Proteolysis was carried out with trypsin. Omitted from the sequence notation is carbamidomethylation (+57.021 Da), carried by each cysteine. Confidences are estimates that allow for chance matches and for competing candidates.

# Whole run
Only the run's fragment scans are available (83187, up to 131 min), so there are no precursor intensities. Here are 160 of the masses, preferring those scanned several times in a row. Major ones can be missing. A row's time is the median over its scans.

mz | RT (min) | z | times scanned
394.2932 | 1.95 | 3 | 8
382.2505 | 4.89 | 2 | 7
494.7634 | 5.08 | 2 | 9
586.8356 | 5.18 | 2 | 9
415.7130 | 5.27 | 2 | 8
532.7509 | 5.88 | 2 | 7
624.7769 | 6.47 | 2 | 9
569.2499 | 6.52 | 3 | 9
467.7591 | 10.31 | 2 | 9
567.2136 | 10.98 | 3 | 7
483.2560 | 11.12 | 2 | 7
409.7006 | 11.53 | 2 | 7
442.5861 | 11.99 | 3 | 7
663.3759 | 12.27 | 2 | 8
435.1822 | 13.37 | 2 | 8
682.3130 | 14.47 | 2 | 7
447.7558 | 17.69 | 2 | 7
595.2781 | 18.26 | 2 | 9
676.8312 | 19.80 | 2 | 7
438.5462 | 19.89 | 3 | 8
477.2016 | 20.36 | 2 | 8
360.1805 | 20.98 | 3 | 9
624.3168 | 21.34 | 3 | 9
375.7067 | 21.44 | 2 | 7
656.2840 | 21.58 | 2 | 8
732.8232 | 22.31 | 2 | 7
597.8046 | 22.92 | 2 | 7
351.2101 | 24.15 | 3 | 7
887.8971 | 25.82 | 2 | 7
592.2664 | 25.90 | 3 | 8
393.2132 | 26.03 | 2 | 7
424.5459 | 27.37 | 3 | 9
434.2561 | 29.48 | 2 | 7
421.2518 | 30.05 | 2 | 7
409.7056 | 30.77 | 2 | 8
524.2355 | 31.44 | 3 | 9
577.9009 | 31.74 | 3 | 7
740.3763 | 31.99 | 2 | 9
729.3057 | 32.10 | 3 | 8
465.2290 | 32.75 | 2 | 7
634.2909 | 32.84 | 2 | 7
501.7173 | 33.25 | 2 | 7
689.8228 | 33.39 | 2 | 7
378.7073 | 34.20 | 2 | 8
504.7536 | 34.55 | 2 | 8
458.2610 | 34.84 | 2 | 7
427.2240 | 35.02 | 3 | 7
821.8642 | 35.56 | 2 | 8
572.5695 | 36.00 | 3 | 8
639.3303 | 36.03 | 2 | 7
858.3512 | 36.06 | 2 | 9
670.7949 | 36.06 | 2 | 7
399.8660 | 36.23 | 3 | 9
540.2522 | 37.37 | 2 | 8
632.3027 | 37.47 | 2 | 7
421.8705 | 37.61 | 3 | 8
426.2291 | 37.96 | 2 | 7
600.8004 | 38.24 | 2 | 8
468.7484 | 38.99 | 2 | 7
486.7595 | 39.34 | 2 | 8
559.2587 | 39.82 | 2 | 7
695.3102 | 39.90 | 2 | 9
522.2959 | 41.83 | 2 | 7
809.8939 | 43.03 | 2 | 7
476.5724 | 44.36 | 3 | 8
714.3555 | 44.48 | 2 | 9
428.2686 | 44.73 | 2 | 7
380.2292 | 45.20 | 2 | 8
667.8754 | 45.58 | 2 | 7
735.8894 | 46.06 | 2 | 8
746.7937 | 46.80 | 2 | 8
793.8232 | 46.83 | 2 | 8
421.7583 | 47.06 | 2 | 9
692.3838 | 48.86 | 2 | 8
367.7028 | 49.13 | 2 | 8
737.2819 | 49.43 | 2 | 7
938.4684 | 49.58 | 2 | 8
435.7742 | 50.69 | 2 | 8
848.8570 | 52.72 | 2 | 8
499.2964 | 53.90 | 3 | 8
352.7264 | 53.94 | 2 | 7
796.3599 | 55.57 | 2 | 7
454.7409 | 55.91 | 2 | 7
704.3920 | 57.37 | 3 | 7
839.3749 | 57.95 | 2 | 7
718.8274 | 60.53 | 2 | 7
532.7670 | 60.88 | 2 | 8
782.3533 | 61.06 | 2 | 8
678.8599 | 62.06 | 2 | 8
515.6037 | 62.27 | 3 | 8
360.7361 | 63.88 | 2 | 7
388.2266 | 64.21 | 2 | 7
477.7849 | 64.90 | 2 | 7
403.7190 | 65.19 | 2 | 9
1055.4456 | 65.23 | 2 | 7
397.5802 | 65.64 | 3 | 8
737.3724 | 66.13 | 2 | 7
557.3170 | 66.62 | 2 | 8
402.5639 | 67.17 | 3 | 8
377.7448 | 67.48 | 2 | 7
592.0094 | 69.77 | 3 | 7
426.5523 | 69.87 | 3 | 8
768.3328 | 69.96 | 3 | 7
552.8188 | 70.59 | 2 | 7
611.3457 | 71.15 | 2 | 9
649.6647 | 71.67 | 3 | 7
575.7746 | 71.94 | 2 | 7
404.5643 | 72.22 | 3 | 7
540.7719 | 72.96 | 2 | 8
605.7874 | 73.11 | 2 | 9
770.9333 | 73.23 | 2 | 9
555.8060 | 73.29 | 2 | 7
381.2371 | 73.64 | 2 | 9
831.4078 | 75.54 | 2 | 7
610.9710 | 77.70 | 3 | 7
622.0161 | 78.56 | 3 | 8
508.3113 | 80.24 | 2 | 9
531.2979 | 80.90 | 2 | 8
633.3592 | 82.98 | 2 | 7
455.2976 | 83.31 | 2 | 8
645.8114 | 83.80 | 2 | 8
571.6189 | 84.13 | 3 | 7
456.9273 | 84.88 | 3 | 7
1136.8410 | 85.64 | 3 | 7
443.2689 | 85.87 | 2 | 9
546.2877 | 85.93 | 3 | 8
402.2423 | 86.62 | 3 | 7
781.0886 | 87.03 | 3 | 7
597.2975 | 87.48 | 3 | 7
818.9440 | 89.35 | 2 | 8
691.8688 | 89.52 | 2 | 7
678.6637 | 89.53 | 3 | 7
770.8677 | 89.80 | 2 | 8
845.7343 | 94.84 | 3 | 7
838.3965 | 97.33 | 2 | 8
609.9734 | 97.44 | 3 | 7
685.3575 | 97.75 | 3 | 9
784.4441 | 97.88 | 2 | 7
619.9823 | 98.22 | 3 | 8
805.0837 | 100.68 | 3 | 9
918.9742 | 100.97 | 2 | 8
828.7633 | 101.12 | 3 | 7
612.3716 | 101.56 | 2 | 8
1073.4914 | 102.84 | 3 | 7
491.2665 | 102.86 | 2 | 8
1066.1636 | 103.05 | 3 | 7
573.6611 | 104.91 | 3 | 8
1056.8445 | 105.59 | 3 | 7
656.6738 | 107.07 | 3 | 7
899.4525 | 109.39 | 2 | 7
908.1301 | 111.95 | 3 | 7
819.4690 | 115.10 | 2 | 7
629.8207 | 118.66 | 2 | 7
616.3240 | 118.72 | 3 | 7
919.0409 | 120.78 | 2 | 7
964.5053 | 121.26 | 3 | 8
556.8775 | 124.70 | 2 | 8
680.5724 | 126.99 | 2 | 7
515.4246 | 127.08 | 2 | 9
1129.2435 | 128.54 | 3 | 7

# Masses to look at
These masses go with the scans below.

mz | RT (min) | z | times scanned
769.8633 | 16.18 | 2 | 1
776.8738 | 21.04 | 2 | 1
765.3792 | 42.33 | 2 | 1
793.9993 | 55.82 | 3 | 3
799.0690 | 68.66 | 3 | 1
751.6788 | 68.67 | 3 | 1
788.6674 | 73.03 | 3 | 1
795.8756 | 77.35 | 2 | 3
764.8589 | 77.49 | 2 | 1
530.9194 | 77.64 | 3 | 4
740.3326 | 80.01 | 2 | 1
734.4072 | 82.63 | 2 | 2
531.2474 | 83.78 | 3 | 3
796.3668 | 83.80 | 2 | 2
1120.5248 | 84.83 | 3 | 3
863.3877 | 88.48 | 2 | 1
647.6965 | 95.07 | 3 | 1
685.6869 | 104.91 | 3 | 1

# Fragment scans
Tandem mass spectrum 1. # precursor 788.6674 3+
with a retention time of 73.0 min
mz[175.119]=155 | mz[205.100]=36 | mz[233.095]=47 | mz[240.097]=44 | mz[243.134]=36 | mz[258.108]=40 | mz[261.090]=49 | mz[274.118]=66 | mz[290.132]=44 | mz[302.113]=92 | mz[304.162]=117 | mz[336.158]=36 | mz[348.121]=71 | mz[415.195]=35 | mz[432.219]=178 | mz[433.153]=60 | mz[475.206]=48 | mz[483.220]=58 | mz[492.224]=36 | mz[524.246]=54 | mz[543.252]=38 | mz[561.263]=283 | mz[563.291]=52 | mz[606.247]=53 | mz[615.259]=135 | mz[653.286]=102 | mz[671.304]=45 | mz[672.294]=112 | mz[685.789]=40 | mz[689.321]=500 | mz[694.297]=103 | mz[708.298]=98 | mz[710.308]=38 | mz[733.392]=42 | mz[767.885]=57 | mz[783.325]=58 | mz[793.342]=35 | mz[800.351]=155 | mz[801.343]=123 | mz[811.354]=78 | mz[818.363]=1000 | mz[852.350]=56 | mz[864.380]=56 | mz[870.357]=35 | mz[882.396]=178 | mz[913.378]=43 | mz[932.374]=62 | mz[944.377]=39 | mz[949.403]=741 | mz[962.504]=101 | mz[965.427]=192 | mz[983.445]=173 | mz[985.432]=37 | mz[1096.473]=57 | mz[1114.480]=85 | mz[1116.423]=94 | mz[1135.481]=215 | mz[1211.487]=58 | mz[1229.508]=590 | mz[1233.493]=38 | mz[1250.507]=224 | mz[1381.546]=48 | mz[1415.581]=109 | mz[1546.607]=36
Proposed peptides:
- IGDTHEGTATMDWMEQEQER	0.99
Assignments: {"175.119": "y1", "304.162": "y2", "432.219": "y3", "561.263": "y4", "689.321": "y5", "818.363": "y6", "949.403": "y7", "475.206": "y7++", "1135.481": "y8", "1250.507": "y9", "1381.546": "y10", "524.246": "b5", "653.286": "b6", "710.308": "b7", "811.354": "b8", "882.396": "b9", "983.445": "b10", "492.224": "b10++", "1114.480": "b11", "1229.508": "b12", "615.259": "b12++", "1415.581": "b13", "708.298": "b13++", "415.195": "y3-NH3", "543.252": "y4-H2O", "671.304": "y5-H2O", "672.294": "y5-NH3", "336.158": "y5-H2O++", "800.351": "y6-H2O", "801.343": "y6-NH3", "932.374": "y7-NH3", "1233.493": "y9-NH3", "793.342": "b8-H2O", "864.380": "b9-H2O", "965.427": "b10-H2O", "483.220": "b10-H2O++", "1096.473": "b11-H2O", "1211.487": "b12-H2O", "606.247": "b12-H2O++", "205.100": "int. TM-CO", "233.095": "int. TM", "240.097": "int. EQ-H2O", "258.108": "int. EQ", "261.090": "int. ME", "274.118": "int. DW-CO", "302.113": "int. DW", "348.121": "int. TMD", "433.153": "int. MDW"}

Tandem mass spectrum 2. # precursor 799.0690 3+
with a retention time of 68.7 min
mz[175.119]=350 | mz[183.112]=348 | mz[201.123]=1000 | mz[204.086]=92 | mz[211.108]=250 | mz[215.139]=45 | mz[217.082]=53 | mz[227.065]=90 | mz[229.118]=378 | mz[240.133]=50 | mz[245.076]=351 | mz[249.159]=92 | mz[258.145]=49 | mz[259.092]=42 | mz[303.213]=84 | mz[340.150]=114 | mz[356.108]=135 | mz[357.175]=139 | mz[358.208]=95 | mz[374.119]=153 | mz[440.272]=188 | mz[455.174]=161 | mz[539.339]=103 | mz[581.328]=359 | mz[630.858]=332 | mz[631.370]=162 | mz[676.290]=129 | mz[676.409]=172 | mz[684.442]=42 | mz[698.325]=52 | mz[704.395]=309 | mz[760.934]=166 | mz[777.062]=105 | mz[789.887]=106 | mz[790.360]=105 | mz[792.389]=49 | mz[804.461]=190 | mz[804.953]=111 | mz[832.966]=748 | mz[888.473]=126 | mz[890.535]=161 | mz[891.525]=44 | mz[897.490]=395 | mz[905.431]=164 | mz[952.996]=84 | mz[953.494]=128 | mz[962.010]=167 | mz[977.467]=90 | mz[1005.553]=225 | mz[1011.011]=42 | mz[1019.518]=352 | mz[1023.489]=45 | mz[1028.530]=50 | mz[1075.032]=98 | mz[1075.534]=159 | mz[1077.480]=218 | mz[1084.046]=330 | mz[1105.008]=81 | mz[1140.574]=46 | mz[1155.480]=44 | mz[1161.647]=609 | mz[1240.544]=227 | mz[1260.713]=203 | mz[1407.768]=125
Proposed peptides:
- EVEDEEGSLFVGVDTIHVHKR	0.99
Assignments: {"175.119": "y1", "303.213": "y2", "440.272": "y3", "539.339": "y4", "676.409": "y5", "890.535": "y7", "1005.553": "y8", "1161.647": "y10", "581.328": "y10++", "1260.713": "y11", "630.858": "y11++", "1407.768": "y12", "704.395": "y12++", "760.934": "y13++", "804.461": "y14++", "832.966": "y15++", "897.490": "y16++", "962.010": "y17++", "1019.518": "y18++", "1084.046": "y19++", "229.118": "b2", "888.473": "y16-H2O++", "952.996": "y17-H2O++", "953.494": "y17-NH3++", "1011.011": "y18-NH3++", "1075.032": "y19-H2O++", "1075.534": "y19-NH3++", "211.108": "b2-H2O", "340.150": "b3-H2O", "455.174": "b4-H2O", "201.123": "a2", "215.139": "int. TI", "217.082": "int. DT", "227.065": "int. ED-H2O", "240.133": "int. GSL-H2O", "245.076": "int. ED", "258.145": "int. GSL", "259.092": "int. EE", "356.108": "int. EDE-H2O", "374.119": "int. EDE"}

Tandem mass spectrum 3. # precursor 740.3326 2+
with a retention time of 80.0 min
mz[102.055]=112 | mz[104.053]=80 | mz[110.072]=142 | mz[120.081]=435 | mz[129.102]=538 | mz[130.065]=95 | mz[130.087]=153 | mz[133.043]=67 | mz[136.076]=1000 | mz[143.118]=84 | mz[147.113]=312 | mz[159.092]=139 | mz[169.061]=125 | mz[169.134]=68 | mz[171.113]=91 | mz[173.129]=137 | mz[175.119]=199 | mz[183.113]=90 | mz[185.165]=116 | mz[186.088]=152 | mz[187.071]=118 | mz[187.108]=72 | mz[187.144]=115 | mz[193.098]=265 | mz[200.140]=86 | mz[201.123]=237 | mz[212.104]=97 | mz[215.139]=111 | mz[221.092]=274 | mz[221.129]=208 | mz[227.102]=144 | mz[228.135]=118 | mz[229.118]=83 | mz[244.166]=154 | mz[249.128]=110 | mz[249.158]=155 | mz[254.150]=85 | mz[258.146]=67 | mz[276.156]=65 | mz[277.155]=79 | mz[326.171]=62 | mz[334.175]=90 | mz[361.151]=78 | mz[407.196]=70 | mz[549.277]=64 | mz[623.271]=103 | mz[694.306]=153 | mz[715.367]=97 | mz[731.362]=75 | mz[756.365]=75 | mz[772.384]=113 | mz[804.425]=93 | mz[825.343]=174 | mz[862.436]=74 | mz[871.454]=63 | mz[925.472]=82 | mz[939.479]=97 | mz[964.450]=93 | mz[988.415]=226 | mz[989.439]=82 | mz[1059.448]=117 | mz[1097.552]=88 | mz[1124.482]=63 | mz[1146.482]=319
Proposed peptides: no reliable match
Some peaks fit a peptide that may have been co-isolated: AFEHGITPIMCCGETLTQR (3+), giving y1 175.119, b7 756.365, y7 804.425, y8 964.450, b10 1097.552, y9 1124.482

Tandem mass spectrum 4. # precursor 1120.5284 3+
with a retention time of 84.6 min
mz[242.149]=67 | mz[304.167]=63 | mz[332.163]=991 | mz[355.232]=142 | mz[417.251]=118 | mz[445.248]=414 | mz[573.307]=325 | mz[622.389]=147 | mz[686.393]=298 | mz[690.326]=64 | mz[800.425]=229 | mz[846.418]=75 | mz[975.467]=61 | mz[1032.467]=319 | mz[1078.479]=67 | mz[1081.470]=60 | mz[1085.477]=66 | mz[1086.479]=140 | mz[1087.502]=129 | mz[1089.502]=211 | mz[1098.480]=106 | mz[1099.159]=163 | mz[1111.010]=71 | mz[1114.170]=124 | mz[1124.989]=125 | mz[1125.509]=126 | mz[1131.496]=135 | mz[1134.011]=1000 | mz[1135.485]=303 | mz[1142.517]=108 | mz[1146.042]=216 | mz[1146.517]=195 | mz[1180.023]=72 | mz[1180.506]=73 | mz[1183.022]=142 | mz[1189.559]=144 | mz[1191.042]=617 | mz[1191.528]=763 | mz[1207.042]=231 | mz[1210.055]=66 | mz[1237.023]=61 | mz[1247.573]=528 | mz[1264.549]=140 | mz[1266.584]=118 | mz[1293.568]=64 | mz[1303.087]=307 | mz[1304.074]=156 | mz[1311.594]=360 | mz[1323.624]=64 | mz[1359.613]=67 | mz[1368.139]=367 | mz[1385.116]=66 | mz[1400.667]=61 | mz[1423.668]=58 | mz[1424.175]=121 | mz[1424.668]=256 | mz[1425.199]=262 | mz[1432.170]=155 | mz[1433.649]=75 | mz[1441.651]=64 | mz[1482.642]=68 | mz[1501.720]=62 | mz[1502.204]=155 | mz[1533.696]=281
Proposed peptides: no peptide assigned

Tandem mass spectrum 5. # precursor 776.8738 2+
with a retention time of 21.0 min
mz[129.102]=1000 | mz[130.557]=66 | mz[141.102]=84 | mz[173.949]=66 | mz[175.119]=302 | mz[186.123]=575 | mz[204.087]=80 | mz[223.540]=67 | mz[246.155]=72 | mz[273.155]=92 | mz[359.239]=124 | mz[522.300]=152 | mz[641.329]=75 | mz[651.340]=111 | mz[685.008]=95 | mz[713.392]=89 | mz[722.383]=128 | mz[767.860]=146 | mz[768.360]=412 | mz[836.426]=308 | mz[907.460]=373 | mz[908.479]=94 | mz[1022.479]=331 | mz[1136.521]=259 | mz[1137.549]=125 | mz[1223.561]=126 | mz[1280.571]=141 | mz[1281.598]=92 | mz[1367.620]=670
Proposed peptides: unknown

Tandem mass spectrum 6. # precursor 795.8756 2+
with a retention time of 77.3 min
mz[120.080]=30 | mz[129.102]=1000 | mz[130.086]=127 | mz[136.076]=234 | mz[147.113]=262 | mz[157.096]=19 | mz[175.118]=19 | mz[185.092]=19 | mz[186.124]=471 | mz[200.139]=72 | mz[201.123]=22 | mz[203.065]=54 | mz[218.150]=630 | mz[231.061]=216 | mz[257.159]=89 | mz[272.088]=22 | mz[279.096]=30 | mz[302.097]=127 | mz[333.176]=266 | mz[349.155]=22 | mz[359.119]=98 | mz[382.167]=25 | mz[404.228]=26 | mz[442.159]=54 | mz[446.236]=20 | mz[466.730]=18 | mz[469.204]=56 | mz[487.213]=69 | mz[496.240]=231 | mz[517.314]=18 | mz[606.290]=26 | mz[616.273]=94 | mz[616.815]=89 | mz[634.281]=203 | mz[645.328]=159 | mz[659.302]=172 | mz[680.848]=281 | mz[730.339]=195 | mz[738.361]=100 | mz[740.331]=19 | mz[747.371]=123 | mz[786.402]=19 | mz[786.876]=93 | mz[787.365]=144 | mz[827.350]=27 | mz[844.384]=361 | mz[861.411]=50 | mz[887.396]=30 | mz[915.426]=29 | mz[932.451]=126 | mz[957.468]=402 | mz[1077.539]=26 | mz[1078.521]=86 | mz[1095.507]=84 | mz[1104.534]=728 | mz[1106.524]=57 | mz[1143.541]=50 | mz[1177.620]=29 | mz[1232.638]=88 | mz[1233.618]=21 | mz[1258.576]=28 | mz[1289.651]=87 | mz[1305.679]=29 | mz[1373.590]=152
Proposed peptides:
- DDAGKFLNAYYDAK	0.99
Assignments: {"147.113": "y1", "218.150": "y2", "333.176": "y3", "496.240": "y4", "659.302": "y5", "730.339": "y6", "844.384": "y7", "957.468": "y8", "1104.534": "y9", "1232.638": "y10", "616.815": "y10++", "1289.651": "y11", "645.328": "y11++", "680.848": "y12++", "738.361": "y13++", "231.061": "b2", "302.097": "b3", "359.119": "b4", "487.213": "b5", "634.281": "b6", "747.371": "b7", "861.411": "b8", "932.451": "b9", "466.730": "b9++", "1095.507": "b10", "1258.576": "b11", "1373.590": "b12", "129.102": "y1-H2O", "130.086": "y1-NH3", "200.139": "y2-H2O", "201.123": "y2-NH3", "827.350": "y7-NH3", "469.204": "b5-H2O", "616.273": "b6-H2O", "915.426": "b9-NH3", "203.065": "a2", "606.290": "a6", "786.876": "prec-H2O++", "787.365": "prec-NH3++", "186.124": "int. GK", "257.159": "int. AGK", "279.096": "int. YD", "404.228": "int. AGKF", "442.159": "int. YYD", "120.080": "imm F", "136.076": "imm Y"}

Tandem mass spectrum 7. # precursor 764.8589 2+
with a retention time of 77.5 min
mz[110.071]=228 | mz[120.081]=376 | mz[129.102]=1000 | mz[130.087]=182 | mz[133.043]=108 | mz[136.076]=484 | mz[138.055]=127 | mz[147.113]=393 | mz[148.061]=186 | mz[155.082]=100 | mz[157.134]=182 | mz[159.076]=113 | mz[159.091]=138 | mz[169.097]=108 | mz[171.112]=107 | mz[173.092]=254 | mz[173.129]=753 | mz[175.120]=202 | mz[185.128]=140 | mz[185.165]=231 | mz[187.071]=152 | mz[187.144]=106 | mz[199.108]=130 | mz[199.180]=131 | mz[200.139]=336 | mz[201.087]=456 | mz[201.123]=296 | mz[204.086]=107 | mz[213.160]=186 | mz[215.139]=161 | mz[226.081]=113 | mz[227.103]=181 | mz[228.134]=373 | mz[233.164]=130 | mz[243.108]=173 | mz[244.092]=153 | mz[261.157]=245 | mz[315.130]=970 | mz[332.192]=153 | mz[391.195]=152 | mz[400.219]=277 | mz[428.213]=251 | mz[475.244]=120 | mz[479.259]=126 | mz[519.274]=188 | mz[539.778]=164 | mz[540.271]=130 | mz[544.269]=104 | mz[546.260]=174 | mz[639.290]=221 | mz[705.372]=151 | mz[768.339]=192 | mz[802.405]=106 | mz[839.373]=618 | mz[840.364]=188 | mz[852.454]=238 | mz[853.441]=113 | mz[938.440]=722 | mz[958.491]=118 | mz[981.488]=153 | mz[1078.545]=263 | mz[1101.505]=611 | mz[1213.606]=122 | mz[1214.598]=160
Proposed peptides:
- AENLYVAECFANK	0.99
Assignments: {"147.113": "y1", "261.157": "y2", "332.192": "y3", "479.259": "y4", "639.290": "y5", "768.339": "y6", "839.373": "y7", "938.440": "y8", "1101.505": "y9", "1214.598": "y10", "201.087": "b2", "315.130": "b3", "428.213": "b4", "129.102": "y1-H2O", "130.087": "y1-NH3", "173.092": "a2", "400.219": "a4", "171.112": "int. VA", "200.139": "int. NL-CO", "226.081": "int. EN-H2O", "228.134": "int. NL", "244.092": "int. EN", "391.195": "int. NLY", "120.081": "imm F", "133.043": "imm C(cam)", "136.076": "imm Y"}

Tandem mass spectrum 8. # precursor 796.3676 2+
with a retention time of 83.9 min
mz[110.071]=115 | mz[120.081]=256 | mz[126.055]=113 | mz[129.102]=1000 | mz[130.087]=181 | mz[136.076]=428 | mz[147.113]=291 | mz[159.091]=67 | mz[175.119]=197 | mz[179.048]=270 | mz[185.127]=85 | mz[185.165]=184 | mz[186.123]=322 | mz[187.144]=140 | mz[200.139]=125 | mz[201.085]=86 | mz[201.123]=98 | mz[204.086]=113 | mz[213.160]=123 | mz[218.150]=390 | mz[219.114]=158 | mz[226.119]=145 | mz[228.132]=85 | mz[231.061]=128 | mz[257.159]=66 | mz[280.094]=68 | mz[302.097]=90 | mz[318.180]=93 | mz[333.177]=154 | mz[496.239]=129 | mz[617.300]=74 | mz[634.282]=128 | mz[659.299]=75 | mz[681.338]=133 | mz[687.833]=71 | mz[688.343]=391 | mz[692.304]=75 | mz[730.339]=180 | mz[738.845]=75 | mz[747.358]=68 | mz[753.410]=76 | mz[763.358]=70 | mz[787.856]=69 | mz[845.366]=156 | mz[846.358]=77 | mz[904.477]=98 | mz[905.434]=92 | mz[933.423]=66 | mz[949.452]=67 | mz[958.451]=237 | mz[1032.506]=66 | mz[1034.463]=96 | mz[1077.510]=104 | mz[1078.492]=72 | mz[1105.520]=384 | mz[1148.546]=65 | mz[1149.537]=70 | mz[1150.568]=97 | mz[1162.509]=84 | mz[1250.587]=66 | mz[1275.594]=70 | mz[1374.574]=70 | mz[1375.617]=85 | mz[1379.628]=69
Compared with scan 6, this peptide measures about 0.98 Da heavier. Shared peaks include scan 6's b6, b7, y1, y2, y3, y4, y5 and y6. Shifted by that mass: scan 6's b9 to 933.423, b12 to 1374.574, y7 to 845.366, y8 to 958.451, y9 to 1105.520.
Proposed peptides:
- DDAGKFLN[Deamidated]AYYDAK	0.99
Assignments: {"147.113": "y1", "218.150": "y2", "333.177": "y3", "496.239": "y4", "659.299": "y5", "730.339": "y6", "845.366": "y7", "958.451": "y8", "1105.520": "y9", "617.300": "y10++", "681.338": "y12++", "738.845": "y13++", "231.061": "b2", "302.097": "b3", "634.282": "b6", "747.358": "b7", "933.423": "b9", "1374.574": "b12", "129.102": "y1-H2O", "130.087": "y1-NH3", "200.139": "y2-H2O", "201.123": "y2-NH3", "1078.492": "b10-H2O", "905.434": "a9", "787.856": "prec-NH3++", "186.123": "int. GK", "257.159": "int. AGK", "120.081": "imm F", "136.076": "imm Y"}

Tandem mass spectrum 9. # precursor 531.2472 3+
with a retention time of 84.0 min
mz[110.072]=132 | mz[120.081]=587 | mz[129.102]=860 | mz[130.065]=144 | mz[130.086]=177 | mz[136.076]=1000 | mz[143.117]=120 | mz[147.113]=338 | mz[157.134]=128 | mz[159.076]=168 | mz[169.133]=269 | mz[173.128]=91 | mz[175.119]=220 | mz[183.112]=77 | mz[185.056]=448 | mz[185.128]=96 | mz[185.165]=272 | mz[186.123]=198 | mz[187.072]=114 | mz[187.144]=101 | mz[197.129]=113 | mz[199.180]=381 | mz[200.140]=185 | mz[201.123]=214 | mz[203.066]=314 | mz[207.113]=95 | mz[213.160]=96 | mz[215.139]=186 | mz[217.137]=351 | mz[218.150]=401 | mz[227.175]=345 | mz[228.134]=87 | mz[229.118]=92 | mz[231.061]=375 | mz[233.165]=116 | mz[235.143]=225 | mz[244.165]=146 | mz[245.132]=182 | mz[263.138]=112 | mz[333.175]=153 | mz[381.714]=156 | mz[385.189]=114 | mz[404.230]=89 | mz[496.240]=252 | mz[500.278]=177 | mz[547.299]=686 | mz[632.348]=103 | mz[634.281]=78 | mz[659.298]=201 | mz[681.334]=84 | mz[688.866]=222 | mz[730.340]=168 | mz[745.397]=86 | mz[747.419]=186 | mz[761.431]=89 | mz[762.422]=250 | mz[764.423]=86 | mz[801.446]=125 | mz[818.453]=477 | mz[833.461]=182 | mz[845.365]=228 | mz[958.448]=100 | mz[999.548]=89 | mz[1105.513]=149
Same neutral mass as scan 8, at another charge and at about the same time. The peaks in common include scan 8's y3, y4, y5, y6, y7, y8, y9 and y12++.
Proposed peptides:
- DDAGKFLN[Deamidated]AYYDAK	0.99
Assignments: {"147.113": "y1", "218.150": "y2", "333.175": "y3", "496.240": "y4", "659.298": "y5", "730.340": "y6", "845.365": "y7", "958.448": "y8", "1105.513": "y9", "681.334": "y12++", "231.061": "b2", "634.281": "b6", "129.102": "y1-H2O", "130.086": "y1-NH3", "200.140": "y2-H2O", "201.123": "y2-NH3", "203.066": "a2", "404.230": "int. AGKF", "120.081": "imm F", "136.076": "imm Y"}

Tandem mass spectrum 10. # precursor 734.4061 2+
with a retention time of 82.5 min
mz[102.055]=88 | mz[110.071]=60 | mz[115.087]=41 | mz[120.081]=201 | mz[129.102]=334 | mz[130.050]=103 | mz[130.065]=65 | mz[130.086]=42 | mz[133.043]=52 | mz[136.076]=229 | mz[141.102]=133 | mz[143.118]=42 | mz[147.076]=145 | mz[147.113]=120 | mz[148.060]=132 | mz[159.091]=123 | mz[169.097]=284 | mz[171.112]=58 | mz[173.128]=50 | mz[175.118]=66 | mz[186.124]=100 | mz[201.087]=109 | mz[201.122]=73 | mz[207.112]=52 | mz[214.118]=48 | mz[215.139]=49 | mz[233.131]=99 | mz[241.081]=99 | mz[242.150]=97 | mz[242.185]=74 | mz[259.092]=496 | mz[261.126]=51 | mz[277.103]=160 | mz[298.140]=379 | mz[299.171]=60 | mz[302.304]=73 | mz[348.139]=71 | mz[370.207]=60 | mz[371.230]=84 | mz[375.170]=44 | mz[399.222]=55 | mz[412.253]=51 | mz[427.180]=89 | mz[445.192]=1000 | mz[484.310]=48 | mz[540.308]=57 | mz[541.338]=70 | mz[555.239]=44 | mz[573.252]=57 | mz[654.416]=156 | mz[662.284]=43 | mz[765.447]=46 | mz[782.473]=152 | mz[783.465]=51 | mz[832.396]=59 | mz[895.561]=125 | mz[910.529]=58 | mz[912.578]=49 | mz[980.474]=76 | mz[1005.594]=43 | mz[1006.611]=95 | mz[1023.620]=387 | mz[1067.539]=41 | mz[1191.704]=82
Proposed peptides:
- LKELGLQLQPAEE	0.99
Assignments: {"148.060": "y1", "277.103": "y2", "348.139": "y3", "445.192": "y4", "573.252": "y5", "242.185": "b2", "371.230": "b3", "484.310": "b4", "541.338": "b5", "654.416": "b6", "782.473": "b7", "895.561": "b8", "1023.620": "b9", "1191.704": "b11", "130.050": "y1-H2O", "259.092": "y2-H2O", "427.180": "y4-H2O", "555.239": "y5-H2O", "765.447": "b7-NH3", "1005.594": "b9-H2O", "141.102": "int. PA-CO", "143.118": "int. LG-CO", "169.097": "int. PA", "171.112": "int. LG", "201.087": "int. AE", "242.150": "int. LQ", "298.140": "int. PAE", "299.171": "int. GLQ", "370.207": "int. QLQ", "412.253": "int. LGLQ", "102.055": "imm E"}

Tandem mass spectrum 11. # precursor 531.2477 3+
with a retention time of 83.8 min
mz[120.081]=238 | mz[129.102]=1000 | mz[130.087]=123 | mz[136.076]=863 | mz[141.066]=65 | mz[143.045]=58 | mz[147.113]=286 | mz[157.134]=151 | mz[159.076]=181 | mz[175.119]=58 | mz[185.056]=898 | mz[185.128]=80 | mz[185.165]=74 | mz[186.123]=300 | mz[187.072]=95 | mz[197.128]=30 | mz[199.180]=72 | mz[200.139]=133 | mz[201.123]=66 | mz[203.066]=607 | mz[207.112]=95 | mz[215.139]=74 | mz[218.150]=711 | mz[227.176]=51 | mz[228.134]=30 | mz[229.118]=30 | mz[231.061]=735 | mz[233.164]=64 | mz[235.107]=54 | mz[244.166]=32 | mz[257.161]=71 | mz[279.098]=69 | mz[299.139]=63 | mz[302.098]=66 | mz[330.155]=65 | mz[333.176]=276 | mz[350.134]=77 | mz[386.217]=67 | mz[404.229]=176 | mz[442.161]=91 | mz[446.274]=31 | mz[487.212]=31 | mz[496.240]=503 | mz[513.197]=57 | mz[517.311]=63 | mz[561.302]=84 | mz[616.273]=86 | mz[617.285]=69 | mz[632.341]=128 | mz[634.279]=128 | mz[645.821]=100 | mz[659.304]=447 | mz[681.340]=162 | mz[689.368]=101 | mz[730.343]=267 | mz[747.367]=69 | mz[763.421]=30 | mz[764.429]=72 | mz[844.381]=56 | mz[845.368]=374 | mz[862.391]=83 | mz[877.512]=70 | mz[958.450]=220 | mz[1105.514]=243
Same neutral mass as scan 8, in a different charge state and at about the same time. Recurring here: that scan's y3, y4, y5, y6, y7, y8, y9 and y12++.
Proposed peptides:
- DDAGKFLN[Deamidated]AYYDAK	0.99
Assignments: {"147.113": "y1", "218.150": "y2", "333.176": "y3", "496.240": "y4", "659.304": "y5", "330.155": "y5++", "730.343": "y6", "845.368": "y7", "958.450": "y8", "1105.514": "y9", "645.821": "y11++", "681.340": "y12++", "231.061": "b2", "302.098": "b3", "487.212": "b5", "634.279": "b6", "747.367": "b7", "862.391": "b8", "129.102": "y1-H2O", "130.087": "y1-NH3", "200.139": "y2-H2O", "201.123": "y2-NH3", "235.107": "b5-H2O++", "616.273": "b6-H2O", "844.381": "b8-H2O", "203.066": "a2", "159.076": "int. DA-CO", "186.123": "int. GK", "187.072": "int. DA", "229.118": "int. LN[Deamidated]", "257.161": "int. AGK", "279.098": "int. YD", "350.134": "int. N[Deamidated]AY", "404.229": "int. AGKF", "442.161": "int. YYD", "446.274": "int. GKFL", "513.197": "int. N[Deamidated]AYY", "120.081": "imm F", "136.076": "imm Y"}

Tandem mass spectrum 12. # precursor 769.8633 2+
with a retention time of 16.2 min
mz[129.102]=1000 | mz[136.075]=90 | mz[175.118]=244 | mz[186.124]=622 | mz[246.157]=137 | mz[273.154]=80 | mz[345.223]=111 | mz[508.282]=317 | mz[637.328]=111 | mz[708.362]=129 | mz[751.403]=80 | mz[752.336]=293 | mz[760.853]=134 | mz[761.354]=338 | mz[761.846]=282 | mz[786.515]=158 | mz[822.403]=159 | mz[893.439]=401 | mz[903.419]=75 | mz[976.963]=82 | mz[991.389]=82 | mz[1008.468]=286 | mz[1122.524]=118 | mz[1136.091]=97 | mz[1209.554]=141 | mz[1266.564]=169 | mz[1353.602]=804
Proposed peptides:
- GKSGSNDANAEYVAR	0.99
Assignments: {"175.118": "y1", "246.157": "y2", "345.223": "y3", "508.282": "y4", "637.328": "y5", "708.362": "y6", "822.403": "y7", "893.439": "y8", "1008.468": "y9", "1122.524": "y10", "1209.554": "y11", "1266.564": "y12", "1353.602": "y13", "186.124": "b2", "273.154": "b3", "760.853": "prec-H2O++", "761.354": "prec-NH3++", "136.075": "imm Y"}

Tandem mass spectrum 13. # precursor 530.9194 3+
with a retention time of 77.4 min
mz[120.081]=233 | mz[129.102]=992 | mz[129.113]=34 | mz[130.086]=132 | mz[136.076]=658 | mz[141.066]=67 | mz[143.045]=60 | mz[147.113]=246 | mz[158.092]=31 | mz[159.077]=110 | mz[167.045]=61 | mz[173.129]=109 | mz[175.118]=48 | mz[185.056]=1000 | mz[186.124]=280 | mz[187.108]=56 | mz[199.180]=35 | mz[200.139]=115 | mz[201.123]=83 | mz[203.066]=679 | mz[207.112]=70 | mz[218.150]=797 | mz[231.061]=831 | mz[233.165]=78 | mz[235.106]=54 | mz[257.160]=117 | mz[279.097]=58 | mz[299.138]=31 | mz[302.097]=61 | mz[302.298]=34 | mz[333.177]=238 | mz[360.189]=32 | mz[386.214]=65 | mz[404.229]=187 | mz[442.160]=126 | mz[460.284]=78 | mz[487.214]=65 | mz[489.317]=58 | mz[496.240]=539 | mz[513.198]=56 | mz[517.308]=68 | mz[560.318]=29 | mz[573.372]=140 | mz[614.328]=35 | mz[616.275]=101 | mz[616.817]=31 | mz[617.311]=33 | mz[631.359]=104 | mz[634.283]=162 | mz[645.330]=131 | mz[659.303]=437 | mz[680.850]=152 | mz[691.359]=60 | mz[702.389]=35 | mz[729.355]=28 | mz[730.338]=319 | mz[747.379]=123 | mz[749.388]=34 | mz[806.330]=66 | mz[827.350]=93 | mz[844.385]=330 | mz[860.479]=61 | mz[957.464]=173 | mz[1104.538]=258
Same neutral mass as scan 6, at another charge and at about the same time. Shared peaks include that scan's y5, y6, y7, y8, y9, y10++, y11++ and y12++.
Proposed peptides:
- DDAGKFLNAYYDAK	0.99
Assignments: {"147.113": "y1", "218.150": "y2", "333.177": "y3", "496.240": "y4", "659.303": "y5", "730.338": "y6", "844.385": "y7", "957.464": "y8", "1104.538": "y9", "616.817": "y10++", "645.330": "y11++", "680.850": "y12++", "231.061": "b2", "302.097": "b3", "487.214": "b5", "634.283": "b6", "129.102": "y1-H2O", "130.086": "y1-NH3", "200.139": "y2-H2O", "201.123": "y2-NH3", "827.350": "y7-NH3", "235.106": "b5-H2O++", "616.275": "b6-H2O", "729.355": "b7-H2O", "203.066": "a2", "186.124": "int. GK", "257.160": "int. AGK", "279.097": "int. YD", "404.229": "int. AGKF", "442.160": "int. YYD", "513.198": "int. AYYD", "120.081": "imm F", "136.076": "imm Y"}

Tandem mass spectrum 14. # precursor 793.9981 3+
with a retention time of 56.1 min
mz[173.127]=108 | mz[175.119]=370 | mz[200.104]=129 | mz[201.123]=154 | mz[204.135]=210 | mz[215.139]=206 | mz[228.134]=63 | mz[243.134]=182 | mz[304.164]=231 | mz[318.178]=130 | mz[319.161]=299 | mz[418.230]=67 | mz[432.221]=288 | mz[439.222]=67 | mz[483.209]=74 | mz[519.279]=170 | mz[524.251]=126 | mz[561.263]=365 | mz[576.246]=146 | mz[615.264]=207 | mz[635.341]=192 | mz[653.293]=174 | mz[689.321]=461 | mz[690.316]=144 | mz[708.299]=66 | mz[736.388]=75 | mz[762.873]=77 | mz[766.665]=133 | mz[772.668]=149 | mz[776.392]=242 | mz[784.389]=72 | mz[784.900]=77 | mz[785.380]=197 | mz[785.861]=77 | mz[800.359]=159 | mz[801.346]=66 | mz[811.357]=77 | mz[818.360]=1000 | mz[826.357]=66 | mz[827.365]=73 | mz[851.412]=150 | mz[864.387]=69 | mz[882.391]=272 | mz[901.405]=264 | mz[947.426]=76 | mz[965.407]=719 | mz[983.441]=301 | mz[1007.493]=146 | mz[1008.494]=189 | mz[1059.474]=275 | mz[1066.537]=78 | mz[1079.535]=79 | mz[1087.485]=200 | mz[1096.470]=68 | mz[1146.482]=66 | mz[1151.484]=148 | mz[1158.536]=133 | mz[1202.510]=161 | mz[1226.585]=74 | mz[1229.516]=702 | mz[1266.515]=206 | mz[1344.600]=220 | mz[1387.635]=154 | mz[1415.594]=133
Relative to scan 1, this peptide measures about 15.99 Da heavier. The peaks in common include scan 1's b13, b13++, y1, y2, y3, y4, y5 and y6. Shifted by that mass, divided by the ion's charge: that scan's y7 to 965.407, y7++ to 483.209, y8 to 1151.484, y9 to 1266.515.
Proposed peptides:
- IGDTHEGTATMDWM[Oxidation]EQEQER	0.99
Assignments: {"175.119": "y1", "304.164": "y2", "432.221": "y3", "561.263": "y4", "689.321": "y5", "818.360": "y6", "965.407": "y7", "483.209": "y7++", "1151.484": "y8", "576.246": "y8++", "1266.515": "y9", "524.251": "b5", "653.293": "b6", "811.357": "b8", "882.391": "b9", "983.441": "b10", "1229.516": "b12", "615.264": "b12++", "1415.594": "b13", "708.299": "b13++", "800.359": "y6-H2O", "801.346": "y6-NH3", "901.405": "y7-CH4SO", "1087.485": "y8-CH4SO", "1202.510": "y9-CH4SO", "864.387": "b9-H2O", "1096.470": "b11-H2O", "772.668": "prec-CH4SO+++"}

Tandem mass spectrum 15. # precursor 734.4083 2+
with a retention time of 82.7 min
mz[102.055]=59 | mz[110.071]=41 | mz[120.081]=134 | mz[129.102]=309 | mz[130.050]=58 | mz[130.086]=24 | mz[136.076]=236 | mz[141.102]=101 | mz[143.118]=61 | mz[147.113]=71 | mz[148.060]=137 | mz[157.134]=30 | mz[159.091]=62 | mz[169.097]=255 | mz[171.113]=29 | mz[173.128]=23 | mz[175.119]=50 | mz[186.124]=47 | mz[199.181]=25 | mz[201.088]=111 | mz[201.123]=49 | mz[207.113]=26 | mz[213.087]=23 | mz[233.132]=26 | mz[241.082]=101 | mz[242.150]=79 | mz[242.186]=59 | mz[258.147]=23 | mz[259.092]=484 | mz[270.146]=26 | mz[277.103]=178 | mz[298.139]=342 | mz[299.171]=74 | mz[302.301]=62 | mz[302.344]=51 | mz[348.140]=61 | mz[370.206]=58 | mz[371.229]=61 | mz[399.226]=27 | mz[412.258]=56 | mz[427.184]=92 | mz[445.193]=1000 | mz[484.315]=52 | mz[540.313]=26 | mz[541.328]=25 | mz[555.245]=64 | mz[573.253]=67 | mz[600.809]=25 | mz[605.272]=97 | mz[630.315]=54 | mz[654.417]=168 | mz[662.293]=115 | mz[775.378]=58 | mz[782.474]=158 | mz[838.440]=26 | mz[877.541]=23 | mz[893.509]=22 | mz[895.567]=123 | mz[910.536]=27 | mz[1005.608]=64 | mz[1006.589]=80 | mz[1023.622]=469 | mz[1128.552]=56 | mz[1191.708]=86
Same precursor as scan 10 and at about the same time. Recurring here: scan 10's b8, b9, b11, y1, y2, y3, y4 and y5.
Proposed peptides:
- LKELGLQLQPAEE	0.99
Assignments: {"148.060": "y1", "277.103": "y2", "348.140": "y3", "445.193": "y4", "573.253": "y5", "242.186": "b2", "371.229": "b3", "484.315": "b4", "541.328": "b5", "654.417": "b6", "782.474": "b7", "895.567": "b8", "1023.622": "b9", "1191.708": "b11", "130.050": "y1-H2O", "259.092": "y2-H2O", "427.184": "y4-H2O", "555.245": "y5-H2O", "1005.608": "b9-H2O", "1006.589": "b9-NH3", "141.102": "int. PA-CO", "143.118": "int. LG-CO", "169.097": "int. PA", "171.113": "int. LG", "201.088": "int. AE", "242.150": "int. LQ", "258.147": "int. KE", "298.139": "int. PAE", "299.171": "int. GLQ", "370.206": "int. QLQ", "412.258": "int. LGLQ", "102.055": "imm E"}

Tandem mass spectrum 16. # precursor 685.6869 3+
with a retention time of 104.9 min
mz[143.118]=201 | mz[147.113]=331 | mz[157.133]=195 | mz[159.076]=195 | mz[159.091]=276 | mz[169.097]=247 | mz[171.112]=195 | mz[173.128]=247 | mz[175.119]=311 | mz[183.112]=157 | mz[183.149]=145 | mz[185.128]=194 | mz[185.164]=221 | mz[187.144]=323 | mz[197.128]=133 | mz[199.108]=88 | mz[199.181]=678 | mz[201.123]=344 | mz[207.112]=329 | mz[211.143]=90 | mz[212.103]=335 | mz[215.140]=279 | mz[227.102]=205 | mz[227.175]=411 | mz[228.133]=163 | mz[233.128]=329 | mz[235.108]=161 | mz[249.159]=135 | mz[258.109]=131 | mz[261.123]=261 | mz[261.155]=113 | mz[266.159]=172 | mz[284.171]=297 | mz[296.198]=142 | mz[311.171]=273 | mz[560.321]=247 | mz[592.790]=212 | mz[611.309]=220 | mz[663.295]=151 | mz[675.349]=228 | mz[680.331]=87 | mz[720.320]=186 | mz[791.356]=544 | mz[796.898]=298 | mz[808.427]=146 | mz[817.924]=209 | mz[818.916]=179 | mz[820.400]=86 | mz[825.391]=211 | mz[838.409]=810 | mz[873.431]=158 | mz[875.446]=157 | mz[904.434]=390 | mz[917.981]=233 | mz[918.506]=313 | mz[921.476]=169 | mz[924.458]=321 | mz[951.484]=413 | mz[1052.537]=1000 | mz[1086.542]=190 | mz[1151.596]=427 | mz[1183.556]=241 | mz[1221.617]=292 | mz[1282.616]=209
Proposed peptides:
- APYTTEQIVTIYDYLHK	0.99
Assignments: {"147.113": "y1", "284.171": "y2", "560.321": "y4", "675.349": "y5", "838.409": "y6", "951.484": "y7", "1052.537": "y8", "1151.596": "y9", "169.097": "b2", "663.295": "b6", "791.356": "b7", "904.434": "b8", "266.159": "y2-H2O", "820.400": "y6-H2O", "1086.542": "b10-H2O", "720.320": "int. PYTTEQ"}

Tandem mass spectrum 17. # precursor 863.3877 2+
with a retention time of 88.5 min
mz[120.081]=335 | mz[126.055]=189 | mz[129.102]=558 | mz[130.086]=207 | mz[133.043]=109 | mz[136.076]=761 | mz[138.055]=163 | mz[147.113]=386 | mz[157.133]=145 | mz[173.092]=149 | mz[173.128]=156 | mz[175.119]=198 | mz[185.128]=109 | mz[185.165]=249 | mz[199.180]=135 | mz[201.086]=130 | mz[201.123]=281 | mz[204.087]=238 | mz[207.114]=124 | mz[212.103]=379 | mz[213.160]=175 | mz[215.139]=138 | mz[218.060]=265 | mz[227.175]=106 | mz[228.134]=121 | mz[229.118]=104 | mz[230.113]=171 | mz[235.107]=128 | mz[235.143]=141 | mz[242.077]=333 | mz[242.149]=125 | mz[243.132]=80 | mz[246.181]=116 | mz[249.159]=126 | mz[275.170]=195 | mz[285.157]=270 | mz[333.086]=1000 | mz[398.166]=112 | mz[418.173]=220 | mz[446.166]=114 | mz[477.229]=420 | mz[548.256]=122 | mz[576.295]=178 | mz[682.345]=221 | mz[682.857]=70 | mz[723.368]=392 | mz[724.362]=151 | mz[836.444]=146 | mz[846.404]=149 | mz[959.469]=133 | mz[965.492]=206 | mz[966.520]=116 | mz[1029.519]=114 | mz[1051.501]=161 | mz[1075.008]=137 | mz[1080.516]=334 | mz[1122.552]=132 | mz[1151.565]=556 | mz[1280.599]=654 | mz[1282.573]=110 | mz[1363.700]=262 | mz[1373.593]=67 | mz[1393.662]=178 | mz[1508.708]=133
Proposed peptides:
- GCDIEADEIFVSDGAK	0.99
Assignments: {"147.113": "y1", "275.170": "y3", "477.229": "y5", "576.295": "y6", "723.368": "y7", "836.444": "y8", "965.492": "y9", "1080.516": "y10", "1151.565": "y11", "1280.599": "y12", "1393.662": "y13", "1508.708": "y14", "218.060": "b2", "333.086": "b3", "446.166": "b4", "129.102": "y1-H2O", "130.086": "y1-NH3", "201.123": "y2-NH3", "418.173": "a4", "173.092": "int. EA-CO", "201.086": "int. EA", "215.139": "int. IE-CO", "229.118": "int. DI", "243.132": "int. IE", "120.081": "imm F", "133.043": "imm C(cam)"}

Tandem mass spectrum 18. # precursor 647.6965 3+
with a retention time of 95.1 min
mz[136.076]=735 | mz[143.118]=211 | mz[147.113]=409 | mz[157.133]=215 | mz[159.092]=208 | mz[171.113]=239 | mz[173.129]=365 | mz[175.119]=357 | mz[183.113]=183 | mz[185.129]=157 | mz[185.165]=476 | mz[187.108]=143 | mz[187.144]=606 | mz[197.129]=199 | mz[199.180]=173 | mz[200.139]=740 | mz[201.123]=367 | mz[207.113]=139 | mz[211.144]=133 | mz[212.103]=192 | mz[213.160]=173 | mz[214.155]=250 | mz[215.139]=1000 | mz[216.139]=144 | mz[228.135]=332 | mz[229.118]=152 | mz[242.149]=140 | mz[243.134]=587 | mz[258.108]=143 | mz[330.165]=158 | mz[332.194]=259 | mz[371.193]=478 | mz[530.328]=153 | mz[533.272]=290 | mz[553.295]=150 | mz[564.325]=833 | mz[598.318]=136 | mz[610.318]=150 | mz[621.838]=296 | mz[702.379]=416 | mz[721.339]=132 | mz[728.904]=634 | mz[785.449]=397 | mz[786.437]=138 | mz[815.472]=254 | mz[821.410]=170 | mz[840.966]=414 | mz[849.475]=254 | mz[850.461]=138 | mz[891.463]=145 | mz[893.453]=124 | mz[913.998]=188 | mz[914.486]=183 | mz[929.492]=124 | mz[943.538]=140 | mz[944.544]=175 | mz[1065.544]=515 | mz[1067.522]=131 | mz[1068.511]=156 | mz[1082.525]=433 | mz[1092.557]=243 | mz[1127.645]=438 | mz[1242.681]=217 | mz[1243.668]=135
Proposed peptides:
- IEQITIDPSKIGDVVGQK via the M+1 peak	0.99
Assignments: {"147.113": "y1", "332.194": "y3", "530.328": "y5", "702.379": "y7", "815.472": "y8", "1127.645": "y11", "564.325": "y11++", "1242.681": "y12", "621.838": "y12++", "728.904": "y14++", "785.449": "y15++", "849.475": "y16++", "913.998": "y17++", "243.134": "b2", "371.193": "b3", "840.966": "y16-NH3++", "893.453": "b8-NH3", "215.139": "a2", "143.118": "int. IG-CO", "171.113": "int. IG", "201.123": "int. ID-CO", "214.155": "int. QI-CO", "229.118": "int. ID", "242.149": "int. QI", "258.108": "int. EQ", "330.165": "int. TID", "598.318": "int. PSKIGD"}

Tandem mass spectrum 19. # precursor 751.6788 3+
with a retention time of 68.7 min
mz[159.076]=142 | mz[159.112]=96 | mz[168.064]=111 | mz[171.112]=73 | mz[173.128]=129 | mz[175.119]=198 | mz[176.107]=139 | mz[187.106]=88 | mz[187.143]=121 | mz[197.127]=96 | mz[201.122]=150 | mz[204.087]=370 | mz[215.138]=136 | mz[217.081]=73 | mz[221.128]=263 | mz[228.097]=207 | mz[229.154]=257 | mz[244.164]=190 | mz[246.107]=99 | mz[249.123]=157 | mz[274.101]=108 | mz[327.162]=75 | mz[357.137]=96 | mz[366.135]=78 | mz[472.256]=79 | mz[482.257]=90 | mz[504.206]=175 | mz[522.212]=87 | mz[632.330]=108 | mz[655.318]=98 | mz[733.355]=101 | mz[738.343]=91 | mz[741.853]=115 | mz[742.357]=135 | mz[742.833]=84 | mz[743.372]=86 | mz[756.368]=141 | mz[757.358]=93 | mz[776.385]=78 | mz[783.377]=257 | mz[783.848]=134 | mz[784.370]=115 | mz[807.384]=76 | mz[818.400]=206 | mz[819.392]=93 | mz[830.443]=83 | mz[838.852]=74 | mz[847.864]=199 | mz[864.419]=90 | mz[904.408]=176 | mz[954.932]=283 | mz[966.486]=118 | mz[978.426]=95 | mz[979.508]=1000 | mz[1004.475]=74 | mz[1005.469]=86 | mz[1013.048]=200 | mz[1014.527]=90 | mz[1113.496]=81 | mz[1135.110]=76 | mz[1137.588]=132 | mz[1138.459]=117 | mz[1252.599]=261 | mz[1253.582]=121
Proposed peptides:
- AFEHGITPIM[Oxidation]CCGESLEQR via the M+2 peak	0.90
Assignments: {"175.119": "y1", "632.330": "y5", "818.400": "y7", "978.426": "y8", "1138.459": "y9", "655.318": "b6", "756.368": "b7", "743.372": "y6-H2O", "738.343": "b7-H2O"}

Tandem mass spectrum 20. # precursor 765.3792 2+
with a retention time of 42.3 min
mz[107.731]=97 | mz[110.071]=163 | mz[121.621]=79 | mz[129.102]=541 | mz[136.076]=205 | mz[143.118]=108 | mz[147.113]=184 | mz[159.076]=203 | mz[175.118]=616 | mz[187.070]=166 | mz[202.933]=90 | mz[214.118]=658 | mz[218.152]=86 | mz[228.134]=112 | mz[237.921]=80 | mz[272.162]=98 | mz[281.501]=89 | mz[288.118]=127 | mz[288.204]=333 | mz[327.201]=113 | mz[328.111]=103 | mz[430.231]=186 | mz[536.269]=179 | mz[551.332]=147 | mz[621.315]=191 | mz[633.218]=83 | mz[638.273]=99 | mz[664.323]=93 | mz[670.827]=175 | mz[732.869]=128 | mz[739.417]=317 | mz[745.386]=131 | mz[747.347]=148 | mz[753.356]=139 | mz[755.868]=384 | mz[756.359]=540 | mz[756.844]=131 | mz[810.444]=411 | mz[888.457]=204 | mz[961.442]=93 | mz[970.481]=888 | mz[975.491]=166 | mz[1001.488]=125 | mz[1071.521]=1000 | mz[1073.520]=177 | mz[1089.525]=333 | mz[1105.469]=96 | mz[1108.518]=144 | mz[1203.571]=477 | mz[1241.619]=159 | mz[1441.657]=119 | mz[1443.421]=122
Proposed peptides:
- TGEGLTCASTFTKR via the M+1 peak	0.99
Assignments: {"175.118": "y1", "551.332": "y4", "739.417": "y6", "810.444": "y7", "970.481": "y8", "1071.521": "y9", "536.269": "y9++", "1241.619": "y11", "621.315": "y11++", "159.076": "b2", "288.118": "b3", "755.868": "prec-H2O++", "756.359": "prec-NH3++", "187.070": "int. GE", "272.162": "int. GLT"}

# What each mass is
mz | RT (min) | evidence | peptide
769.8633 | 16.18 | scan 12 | GKSGSNDANAEYVAR
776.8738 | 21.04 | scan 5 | unknown
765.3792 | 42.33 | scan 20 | TGEGLTCASTFTKR via the M+1 peak
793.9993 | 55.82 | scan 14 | IGDTHEGTATMDWM[Oxidation]EQEQER
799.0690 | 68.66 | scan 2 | EVEDEEGSLFVGVDTIHVHKR
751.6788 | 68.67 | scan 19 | AFEHGITPIM[Oxidation]CCGESLEQR via the M+2 peak
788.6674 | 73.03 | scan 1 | IGDTHEGTATMDWMEQEQER
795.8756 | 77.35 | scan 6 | DDAGKFLNAYYDAK
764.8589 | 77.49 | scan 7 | AENLYVAECFANK
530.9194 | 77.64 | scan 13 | DDAGKFLNAYYDAK
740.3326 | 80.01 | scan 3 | unknown
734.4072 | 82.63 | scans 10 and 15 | LKELGLQLQPAEE
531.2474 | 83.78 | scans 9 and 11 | DDAGKFLN[Deamidated]AYYDAK
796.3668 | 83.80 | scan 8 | DDAGKFLN[Deamidated]AYYDAK
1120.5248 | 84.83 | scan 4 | unknown
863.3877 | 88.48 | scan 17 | GCDIEADEIFVSDGAK
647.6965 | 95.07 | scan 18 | IEQITIDPSKIGDVVGQK via the M+1 peak
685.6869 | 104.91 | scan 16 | APYTTEQIVTIYDYLHK